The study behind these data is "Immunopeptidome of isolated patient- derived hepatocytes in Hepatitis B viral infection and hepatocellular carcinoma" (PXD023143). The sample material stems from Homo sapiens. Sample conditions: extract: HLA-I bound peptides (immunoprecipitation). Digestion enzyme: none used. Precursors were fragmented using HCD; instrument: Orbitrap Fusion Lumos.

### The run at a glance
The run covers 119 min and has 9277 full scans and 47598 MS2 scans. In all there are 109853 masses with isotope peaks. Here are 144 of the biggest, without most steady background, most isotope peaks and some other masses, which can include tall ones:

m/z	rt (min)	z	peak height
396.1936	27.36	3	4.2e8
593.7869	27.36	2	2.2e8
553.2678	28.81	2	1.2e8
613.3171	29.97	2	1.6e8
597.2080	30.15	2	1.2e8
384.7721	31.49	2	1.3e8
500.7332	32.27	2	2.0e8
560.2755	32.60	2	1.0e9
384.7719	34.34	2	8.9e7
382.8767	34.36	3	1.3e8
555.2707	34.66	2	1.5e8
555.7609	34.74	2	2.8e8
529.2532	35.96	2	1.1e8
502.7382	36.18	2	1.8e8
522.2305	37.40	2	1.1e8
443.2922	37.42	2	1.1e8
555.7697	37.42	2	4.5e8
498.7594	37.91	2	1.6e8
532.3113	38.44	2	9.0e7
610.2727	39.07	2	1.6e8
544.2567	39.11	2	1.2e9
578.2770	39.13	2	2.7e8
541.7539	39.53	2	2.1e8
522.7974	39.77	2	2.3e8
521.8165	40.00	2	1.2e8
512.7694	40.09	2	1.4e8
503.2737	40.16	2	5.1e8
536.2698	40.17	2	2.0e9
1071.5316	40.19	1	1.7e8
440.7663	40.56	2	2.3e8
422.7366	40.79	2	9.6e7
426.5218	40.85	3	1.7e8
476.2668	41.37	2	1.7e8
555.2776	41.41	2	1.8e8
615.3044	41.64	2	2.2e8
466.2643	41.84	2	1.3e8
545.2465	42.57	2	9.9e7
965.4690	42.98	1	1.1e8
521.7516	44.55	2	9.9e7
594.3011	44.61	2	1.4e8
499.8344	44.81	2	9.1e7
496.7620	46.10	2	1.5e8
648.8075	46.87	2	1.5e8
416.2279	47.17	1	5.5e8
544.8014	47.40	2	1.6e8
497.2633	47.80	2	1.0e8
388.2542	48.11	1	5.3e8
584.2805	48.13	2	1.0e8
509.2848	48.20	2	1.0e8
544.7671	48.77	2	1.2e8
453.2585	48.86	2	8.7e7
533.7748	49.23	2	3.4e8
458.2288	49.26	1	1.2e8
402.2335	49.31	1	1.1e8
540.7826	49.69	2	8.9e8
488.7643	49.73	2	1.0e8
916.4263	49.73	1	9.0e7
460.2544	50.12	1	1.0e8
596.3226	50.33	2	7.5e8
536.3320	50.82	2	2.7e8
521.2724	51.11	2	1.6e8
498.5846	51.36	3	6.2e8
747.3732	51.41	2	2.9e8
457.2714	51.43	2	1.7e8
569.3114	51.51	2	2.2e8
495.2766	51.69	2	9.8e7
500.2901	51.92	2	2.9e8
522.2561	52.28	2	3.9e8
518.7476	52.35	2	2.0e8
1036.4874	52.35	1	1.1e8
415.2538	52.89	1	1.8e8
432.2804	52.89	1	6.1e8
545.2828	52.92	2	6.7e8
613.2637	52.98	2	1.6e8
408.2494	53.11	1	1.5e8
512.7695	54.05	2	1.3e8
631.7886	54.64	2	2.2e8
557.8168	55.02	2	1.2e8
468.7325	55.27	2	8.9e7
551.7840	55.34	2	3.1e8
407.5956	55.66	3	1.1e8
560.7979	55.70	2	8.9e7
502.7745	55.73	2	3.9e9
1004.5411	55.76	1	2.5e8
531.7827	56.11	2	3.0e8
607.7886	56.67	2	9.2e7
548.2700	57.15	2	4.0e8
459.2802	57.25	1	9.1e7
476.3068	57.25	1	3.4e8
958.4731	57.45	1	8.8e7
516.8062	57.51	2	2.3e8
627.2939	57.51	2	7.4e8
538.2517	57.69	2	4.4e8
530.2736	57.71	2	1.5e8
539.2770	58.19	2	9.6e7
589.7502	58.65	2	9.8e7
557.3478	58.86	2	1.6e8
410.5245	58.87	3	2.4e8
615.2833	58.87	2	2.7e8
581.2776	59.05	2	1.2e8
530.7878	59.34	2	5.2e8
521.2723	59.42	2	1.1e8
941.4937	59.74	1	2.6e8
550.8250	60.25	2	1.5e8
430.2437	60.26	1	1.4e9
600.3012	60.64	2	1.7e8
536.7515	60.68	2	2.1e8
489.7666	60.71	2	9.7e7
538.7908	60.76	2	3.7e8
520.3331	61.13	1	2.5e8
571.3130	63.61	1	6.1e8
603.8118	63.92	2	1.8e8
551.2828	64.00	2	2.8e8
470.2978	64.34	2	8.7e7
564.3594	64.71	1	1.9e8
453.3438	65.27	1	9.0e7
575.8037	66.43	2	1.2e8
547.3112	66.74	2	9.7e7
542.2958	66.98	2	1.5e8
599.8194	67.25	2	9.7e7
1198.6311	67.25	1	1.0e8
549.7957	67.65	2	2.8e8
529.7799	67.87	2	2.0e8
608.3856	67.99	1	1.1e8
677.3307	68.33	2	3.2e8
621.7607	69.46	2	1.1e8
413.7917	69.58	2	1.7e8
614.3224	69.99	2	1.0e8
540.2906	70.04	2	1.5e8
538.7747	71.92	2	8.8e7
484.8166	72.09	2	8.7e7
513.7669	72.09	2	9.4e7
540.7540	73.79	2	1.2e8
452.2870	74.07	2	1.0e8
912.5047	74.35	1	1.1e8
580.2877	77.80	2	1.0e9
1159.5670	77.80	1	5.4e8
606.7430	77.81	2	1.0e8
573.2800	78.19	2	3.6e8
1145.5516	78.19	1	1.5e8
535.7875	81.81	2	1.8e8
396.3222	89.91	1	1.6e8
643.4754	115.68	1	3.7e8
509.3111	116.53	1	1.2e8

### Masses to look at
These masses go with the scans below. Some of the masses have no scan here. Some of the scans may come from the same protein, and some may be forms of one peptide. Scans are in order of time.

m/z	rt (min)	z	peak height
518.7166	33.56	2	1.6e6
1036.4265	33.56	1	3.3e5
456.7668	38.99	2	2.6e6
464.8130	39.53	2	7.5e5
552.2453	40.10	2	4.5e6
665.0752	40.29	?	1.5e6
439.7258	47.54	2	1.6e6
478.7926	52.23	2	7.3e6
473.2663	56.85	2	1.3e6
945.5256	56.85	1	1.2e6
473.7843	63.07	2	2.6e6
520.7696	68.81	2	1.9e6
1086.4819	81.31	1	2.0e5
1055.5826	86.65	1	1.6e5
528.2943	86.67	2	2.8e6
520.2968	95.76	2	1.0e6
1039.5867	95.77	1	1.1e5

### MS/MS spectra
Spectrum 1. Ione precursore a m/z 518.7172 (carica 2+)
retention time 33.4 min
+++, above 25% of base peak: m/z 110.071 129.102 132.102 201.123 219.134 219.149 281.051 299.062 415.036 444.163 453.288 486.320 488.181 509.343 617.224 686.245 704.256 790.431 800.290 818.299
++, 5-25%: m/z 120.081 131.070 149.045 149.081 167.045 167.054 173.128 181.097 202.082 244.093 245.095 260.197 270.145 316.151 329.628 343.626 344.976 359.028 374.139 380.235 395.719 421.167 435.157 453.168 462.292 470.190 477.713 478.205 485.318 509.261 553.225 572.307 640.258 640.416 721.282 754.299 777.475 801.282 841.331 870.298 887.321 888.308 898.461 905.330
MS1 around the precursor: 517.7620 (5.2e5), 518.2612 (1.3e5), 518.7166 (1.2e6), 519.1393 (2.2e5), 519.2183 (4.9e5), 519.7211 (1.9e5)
Peaks accounted for:
  219.134 y2
  617.224 b5
  132.102 y1
  704.256 b6
  686.245 b6-H2O
  818.299 b7
  201.123 y2-H2O
  488.181 b4
  800.290 b7-H2O
  905.330 b8
  888.308 b8-NH3
  754.299 b7-CH4SO
  887.321 b8-H2O
  245.095 b2
  374.139 b3
  470.190 int(PENE)
  553.225 b5-CH4SO
  640.258 b6-CH4SO
  841.331 b8-CH4SO
  181.097 b2-CH4SO
  316.151 y3-NH3
Proposed peptide: M[+15.9949]PENESNSL 85%; PM[+15.9949]ENESNSL 10%
These differ by one swap of neighbours.
From: Band 4.1-like protein 4A (EPB41L4A, Q9HCS5)

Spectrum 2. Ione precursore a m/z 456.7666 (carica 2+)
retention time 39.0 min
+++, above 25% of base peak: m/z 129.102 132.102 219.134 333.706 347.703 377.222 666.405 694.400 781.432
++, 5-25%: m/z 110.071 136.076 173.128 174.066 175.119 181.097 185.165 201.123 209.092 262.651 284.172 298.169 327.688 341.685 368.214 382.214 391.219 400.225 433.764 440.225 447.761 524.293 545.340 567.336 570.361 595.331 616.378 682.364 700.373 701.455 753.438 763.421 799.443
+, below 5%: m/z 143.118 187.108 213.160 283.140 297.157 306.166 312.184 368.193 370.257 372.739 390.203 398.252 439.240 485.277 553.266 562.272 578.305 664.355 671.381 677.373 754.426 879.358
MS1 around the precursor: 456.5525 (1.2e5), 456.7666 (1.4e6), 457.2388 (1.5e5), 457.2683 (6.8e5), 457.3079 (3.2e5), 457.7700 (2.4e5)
Peaks accounted for:
  694.400 b7
  219.134 y2
  666.405 a7
  347.703 b7++
  132.102 y1
  781.432 b8
  391.219 b8++
  616.378 y6
  595.331 b6
  298.169 b6++
  763.421 b8-H2O
  201.123 y2-H2O
  545.340 y5
  447.761 p-H2O++
  524.293 b5
  567.336 a6
  382.214 b8-H2O++
  753.438 a8
  262.651 b5++
  368.193 b4
  398.252 int(ARAV)
  297.157 b3
  578.305 b6-NH3
  677.373 b7-NH3
  187.108 int(VS)
  372.739 y7++
Proposed peptide: [-17.0265]-QGKARAVSL 99%
From: Tissue-resident T-cell transcription regulator protein ZNF683 (ZNF683, Q8IZ20)

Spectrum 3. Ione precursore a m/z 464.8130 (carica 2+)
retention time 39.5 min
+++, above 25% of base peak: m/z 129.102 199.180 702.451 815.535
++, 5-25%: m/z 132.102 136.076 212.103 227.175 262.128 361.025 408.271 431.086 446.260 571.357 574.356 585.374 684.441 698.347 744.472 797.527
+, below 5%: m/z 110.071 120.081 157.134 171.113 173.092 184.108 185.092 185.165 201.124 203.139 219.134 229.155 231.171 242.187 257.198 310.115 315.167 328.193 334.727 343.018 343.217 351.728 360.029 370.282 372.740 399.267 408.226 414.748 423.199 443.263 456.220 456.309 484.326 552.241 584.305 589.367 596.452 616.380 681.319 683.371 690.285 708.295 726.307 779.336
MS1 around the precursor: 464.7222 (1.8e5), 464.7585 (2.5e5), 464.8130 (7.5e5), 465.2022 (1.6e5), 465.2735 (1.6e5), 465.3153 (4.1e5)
Peaks accounted for:
  702.451 y7
  199.180 a2
  815.535 y8
  408.271 y8++
  132.102 y1
  574.356 y6
  684.441 y7-H2O
  227.175 b2
  797.527 b8
  446.260 y5
  351.728 y7++
  219.134 y2
  370.282 int(IKK)
  242.187 b4++
  201.124 y2-H2O
  257.198 int(KK)
  596.452 b5
  343.217 y7-NH3++
  315.167 y4-H2O
  171.113 int(LG)
  399.267 b8++
Proposed peptide: IIKKLGGSL 95%
From: T-complex protein 1 subunit beta (CCT2, P78371)

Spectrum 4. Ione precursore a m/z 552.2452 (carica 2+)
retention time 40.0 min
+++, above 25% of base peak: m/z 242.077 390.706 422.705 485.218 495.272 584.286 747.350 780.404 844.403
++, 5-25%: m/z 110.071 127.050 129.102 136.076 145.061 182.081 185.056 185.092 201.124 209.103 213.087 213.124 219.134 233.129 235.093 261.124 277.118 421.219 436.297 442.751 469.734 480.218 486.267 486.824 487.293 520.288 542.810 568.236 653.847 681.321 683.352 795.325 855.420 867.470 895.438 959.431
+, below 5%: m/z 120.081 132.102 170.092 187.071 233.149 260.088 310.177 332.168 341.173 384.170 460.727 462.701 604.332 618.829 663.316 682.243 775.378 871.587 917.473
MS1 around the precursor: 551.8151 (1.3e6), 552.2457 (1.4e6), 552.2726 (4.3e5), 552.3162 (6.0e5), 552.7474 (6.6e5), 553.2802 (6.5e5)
Peaks accounted for:
  422.705 y6++
  844.403 y6
  747.350 y5
  780.404 y6-CH4SO
  584.286 y4
  242.077 b3-H2O
  390.706 y6-CH4SO++
  485.218 y3
  683.352 y5-CH4SO
  127.050 b2-H2O
  136.076 imm Y
  233.129 int(PY-CO)
  520.288 y4-CH4SO
  421.219 y3-CH4SO
  261.124 int(PY)
  185.092 int(DP-CO)
  182.081 y1
  480.218 y7++
  959.431 y7
  213.087 int(DP)
  145.061 b2
  260.088 b3
  775.378 b7
Proposed peptide: GSDPYVRM[+15.9949]Y 99%
From: Extended synaptotagmin-2 (ESYT2, A0FGR8)

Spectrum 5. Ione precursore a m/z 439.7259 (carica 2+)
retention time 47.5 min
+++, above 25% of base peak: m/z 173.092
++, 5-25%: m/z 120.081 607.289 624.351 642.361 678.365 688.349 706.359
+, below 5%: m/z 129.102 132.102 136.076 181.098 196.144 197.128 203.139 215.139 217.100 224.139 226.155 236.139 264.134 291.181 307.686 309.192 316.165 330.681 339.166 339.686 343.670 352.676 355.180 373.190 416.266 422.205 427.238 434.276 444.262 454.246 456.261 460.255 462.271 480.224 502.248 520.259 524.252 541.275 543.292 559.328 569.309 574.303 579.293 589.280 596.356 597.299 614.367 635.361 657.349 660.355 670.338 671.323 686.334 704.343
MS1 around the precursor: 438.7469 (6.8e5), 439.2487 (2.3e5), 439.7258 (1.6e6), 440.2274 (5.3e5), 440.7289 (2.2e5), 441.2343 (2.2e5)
Peaks accounted for: none made
Proposed peptide: no confident match

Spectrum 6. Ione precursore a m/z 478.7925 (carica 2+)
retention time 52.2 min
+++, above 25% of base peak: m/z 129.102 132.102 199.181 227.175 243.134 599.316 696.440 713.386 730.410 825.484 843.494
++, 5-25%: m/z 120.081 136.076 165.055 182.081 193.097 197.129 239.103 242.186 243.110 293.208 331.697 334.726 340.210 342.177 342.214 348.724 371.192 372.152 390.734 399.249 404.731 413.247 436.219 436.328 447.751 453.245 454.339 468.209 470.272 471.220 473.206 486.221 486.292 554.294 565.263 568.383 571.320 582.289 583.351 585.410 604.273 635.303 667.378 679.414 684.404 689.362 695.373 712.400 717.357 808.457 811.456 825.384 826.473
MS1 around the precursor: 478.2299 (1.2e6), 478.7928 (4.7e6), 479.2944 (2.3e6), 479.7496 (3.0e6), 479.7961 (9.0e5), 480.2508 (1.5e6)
Peaks accounted for:
  199.181 a2
  730.410 y6
  132.102 y1
  243.134 y2-H2O
  843.494 y7
  696.440 b6
  227.175 b2
  713.386 y6-NH3
  825.484 b7
  712.400 y6-H2O
  826.473 y7-NH3
  454.339 b4
  808.457 b7-NH3
  348.724 b6++
  679.414 b6-NH3
  568.383 b5
  243.110 int(NQ)
  470.272 int(KVNQ)
  372.152 int(NQE)
  371.192 y3-H2O
  436.328 b4-H2O
  340.210 b6-NH3++
  471.220 int(VNQE)
  342.177 int(VNQ)
  486.221 y4-NH3
  342.214 int(KVN)
  404.731 b7-NH3++
  413.247 b7++
  242.186 int(LK)
Proposed peptide: LLKVNQEL 99%
From: Sorting and assembly machinery component 50 homolog (SAMM50, Q9Y512)

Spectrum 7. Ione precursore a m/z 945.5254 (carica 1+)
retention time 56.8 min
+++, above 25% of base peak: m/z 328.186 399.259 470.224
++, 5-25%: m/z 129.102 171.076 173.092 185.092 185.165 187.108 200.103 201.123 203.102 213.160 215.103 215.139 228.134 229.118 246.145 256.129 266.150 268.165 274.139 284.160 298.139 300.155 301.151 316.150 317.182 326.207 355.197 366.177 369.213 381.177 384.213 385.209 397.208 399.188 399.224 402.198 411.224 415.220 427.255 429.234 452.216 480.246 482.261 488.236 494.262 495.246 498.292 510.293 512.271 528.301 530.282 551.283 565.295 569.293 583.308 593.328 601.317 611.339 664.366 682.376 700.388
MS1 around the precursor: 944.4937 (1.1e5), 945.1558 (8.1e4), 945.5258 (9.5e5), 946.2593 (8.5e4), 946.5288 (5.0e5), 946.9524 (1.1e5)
Peaks accounted for:
  328.186 b3
  399.259 a4
  213.160 b2
  228.134 y2-H2O
  298.139 int(DVT-H2O)
  256.129 int(TTA-H2O)
  316.150 int(DVT)
  185.165 a2
  427.255 b4
  682.376 b7-H2O
  402.198 int(TTAQ)
  528.301 b5
  601.317 y6-NH3
  246.145 y2
  611.339 b6-H2O
  510.293 b5-H2O
  415.220 int(VDVT)
  301.151 int(TAQ)
  700.388 b7
  317.182 y3
  274.139 int(TTA)
Proposed peptide: LVDVTTAQV 99%
From: D-glutamate cyclase, mitochondrial (DGLUCY, Q7Z3D6)

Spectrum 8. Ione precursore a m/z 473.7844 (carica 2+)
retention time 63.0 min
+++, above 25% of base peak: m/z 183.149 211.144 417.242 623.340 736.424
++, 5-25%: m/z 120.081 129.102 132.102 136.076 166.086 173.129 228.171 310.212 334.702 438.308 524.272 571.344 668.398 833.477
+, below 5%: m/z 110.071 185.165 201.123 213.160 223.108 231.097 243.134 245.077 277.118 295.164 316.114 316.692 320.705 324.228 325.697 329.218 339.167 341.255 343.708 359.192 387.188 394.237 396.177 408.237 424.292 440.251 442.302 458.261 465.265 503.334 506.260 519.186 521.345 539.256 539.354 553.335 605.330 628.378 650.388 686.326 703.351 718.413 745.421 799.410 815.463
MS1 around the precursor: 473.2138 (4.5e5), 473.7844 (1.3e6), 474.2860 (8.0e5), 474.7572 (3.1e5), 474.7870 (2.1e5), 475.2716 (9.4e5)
Peaks accounted for:
  417.242 y7++
  623.340 y5
  183.149 a2
  736.424 y6
  211.144 b2
  524.272 y4
  833.477 y7
  166.086 y1
  120.081 imm F
  668.398 int(PIVKTE)
  228.171 int(VK)
  310.212 int(PIV)
  438.308 int(PIVK)
  231.097 int(TE)
  408.237 y7-H2O++
  442.302 int(IVKT)
  396.177 y3
  539.354 int(PIVKT)
  458.261 int(VKTE)
  605.330 y5-H2O
  718.413 y6-H2O
  277.118 y2-H2O
  213.160 int(IV)
  341.255 int(IVK)
  185.165 int(IV-CO)
  324.228 b3
  329.218 int(VKT)
  815.463 y7-H2O
  506.260 y4-H2O
  359.192 int(KTE)
Proposed peptide: LPIVKTEF 99%
From: Mediator of RNA polymerase II transcription subunit 23 (MED23, Q9ULK4)

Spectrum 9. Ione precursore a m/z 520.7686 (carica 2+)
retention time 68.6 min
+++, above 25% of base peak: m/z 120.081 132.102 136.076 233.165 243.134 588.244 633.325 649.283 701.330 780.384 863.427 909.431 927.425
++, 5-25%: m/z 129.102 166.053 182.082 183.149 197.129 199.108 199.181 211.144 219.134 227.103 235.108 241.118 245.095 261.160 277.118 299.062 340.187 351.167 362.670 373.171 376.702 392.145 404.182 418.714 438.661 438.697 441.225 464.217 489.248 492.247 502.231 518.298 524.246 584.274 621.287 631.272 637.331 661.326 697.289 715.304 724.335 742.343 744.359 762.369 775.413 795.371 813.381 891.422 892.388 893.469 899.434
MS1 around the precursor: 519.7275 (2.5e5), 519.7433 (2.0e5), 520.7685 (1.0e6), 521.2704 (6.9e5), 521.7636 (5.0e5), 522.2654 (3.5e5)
Peaks accounted for:
  132.102 y1
  120.081 imm F
  233.165 a2
  243.134 y2-H2O
  909.431 b7
  633.325 b5
  261.160 b2
  373.171 int(KED)
  392.145 int(EDF)
  893.469 y7
  891.422 b7-H2O
  518.298 b4
Proposed peptide: FIKEDFEL 99%
From: Sorting and assembly machinery component 50 homolog (SAMM50, Q9Y512)

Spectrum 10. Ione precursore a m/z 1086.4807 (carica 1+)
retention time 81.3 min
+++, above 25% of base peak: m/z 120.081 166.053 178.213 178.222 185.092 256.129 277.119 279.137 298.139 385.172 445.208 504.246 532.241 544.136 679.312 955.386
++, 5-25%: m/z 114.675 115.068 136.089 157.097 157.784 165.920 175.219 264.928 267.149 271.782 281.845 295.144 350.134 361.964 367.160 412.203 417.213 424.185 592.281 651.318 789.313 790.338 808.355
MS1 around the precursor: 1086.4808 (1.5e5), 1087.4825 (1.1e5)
Peaks accounted for:
  385.172 b4
  298.139 int(PAE)
  279.137 y2
  532.241 b5
  166.053 y1
  277.119 int(EF)
  445.208 int(PAEF)
  120.081 imm F
  185.092 b2
  256.129 b3
  679.312 b6
  504.246 a5
  424.185 int(EFF)
  267.149 int(FF-CO)
  157.097 a2
  367.160 b4-H2O
  592.281 int(PAEFF)
  790.338 b7-H2O
  295.144 int(FF)
  808.355 b7
  651.318 a6
Proposed peptide: SPAEFFELM[+15.9949] 99%
From: CDP-diacylglycerol--glycerol-3-phosphate 3-phosphatidyltransferase, mitochondrial (PGS1, Q32NB8)

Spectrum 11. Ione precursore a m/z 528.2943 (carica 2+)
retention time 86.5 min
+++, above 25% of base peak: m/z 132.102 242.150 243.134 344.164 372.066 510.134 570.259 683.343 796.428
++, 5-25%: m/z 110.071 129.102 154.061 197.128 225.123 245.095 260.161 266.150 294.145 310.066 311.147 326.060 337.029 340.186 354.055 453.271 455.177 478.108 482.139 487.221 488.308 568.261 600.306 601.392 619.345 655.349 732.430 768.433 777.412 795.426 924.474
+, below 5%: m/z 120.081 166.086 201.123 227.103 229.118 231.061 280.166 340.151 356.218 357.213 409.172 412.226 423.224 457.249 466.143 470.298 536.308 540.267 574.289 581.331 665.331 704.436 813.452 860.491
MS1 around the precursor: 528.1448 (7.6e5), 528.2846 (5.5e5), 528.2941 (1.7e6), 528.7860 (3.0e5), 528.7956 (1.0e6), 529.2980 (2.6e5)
Peaks accounted for:
  683.343 b6
  242.150 y2-H2O
  796.428 b7
  344.164 b3
  243.134 y2-NH3
  132.102 y1
  570.259 b5
  245.095 b2
  260.161 y2
  655.349 a6
  340.186 int(PEI)
  453.271 int(PEIL)
  619.345 b6-CH4SO
  732.430 b7-CH4SO
  768.433 a7
  536.308 int(PVPEI)
  356.218 y3-NH3
  581.331 int(PEILQ)
  665.331 b6-H2O
  423.224 int(PVPE)
  280.166 b3-CH4SO
  860.491 b8-CH4SO
Proposed peptide: M[+15.9949]PVPEILQL 99%
From: Renalase (RNLS, Q5VYX0)

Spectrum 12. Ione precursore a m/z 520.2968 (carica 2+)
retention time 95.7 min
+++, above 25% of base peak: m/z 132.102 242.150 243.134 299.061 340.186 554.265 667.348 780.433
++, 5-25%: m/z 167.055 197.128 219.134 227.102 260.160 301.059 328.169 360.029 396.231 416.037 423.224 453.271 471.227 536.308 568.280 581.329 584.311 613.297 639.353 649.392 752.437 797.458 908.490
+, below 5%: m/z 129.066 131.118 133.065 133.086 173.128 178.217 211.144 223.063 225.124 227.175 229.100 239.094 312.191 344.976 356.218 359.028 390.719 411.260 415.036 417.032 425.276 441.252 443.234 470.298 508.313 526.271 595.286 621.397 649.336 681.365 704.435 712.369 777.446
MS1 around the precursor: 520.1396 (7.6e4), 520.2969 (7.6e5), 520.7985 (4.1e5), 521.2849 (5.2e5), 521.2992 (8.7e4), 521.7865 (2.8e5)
Compared with scan 11, the neutral mass is about 16.00 Da lighter. Shared peaks include that scan's y1 and y2. Shifted by that mass: scan 11's b2 to 229.100, b3 to 328.169, b5 to 554.265, b6 to 667.348, b7 to 780.433.
Peaks accounted for:
  667.348 b6
  242.150 y2-H2O
  132.102 y1
  340.186 int(PEI)
  780.433 b7
  243.134 y2-NH3
  554.265 b5
  453.271 int(PEIL)
  639.353 a6
  328.169 b3
  227.102 int(PE)
  197.128 int(PV)
  649.392 int(PVPEIL)
  260.160 y2
  536.308 int(PVPEI)
  581.329 int(PEILQ)
  908.490 b8
  752.437 a7
  423.224 int(PVPE)
  356.218 y3-NH3
  649.336 b6-H2O
  227.175 int(IL)
  229.100 b2
  526.271 a5
Proposed peptide: MPVPEILQL 99%
From: Renalase (RNLS, Q5VYX0)

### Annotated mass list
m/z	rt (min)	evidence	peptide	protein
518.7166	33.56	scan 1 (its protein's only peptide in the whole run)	M[+15.9949]PENESNSL	EPB41L4A (rests on one peptide)
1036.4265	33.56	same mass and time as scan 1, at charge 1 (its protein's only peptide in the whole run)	M[+15.9949]PENESNSL	EPB41L4A (rests on one peptide)
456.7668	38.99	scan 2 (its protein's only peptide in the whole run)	[-17.0265]-QGKARAVSL	ZNF683 (rests on one peptide)
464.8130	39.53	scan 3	IIKKLGGSL	CCT2
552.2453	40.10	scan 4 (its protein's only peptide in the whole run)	GSDPYVRM[+15.9949]Y	ESYT2 (rests on one peptide)
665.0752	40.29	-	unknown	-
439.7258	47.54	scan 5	unknown	-
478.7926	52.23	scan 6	LLKVNQEL	SAMM50
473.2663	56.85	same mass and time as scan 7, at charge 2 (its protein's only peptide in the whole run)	LVDVTTAQV	DGLUCY (rests on one peptide)
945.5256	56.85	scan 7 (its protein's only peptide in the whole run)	LVDVTTAQV	DGLUCY (rests on one peptide)
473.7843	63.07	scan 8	LPIVKTEF	MED23
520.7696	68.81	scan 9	FIKEDFEL	SAMM50
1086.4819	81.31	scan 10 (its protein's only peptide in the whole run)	SPAEFFELM[+15.9949]	PGS1 (rests on one peptide)
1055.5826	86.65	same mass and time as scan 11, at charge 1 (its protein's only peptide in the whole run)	M[+15.9949]PVPEILQL	RNLS (rests on one peptide)
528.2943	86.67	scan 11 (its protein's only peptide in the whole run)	M[+15.9949]PVPEILQL	RNLS (rests on one peptide)
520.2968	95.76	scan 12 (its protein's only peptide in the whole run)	MPVPEILQL	RNLS (rests on one peptide)
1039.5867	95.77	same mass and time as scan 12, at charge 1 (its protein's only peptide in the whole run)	MPVPEILQL	RNLS (rests on one peptide)

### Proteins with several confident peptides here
- Scans 6 and 9: 2 peptides of Sorting and assembly machinery component 50 homolog (SAMM50, Q9Y512). These scans cover residues 278-285 and 295-302 of its 469 residues.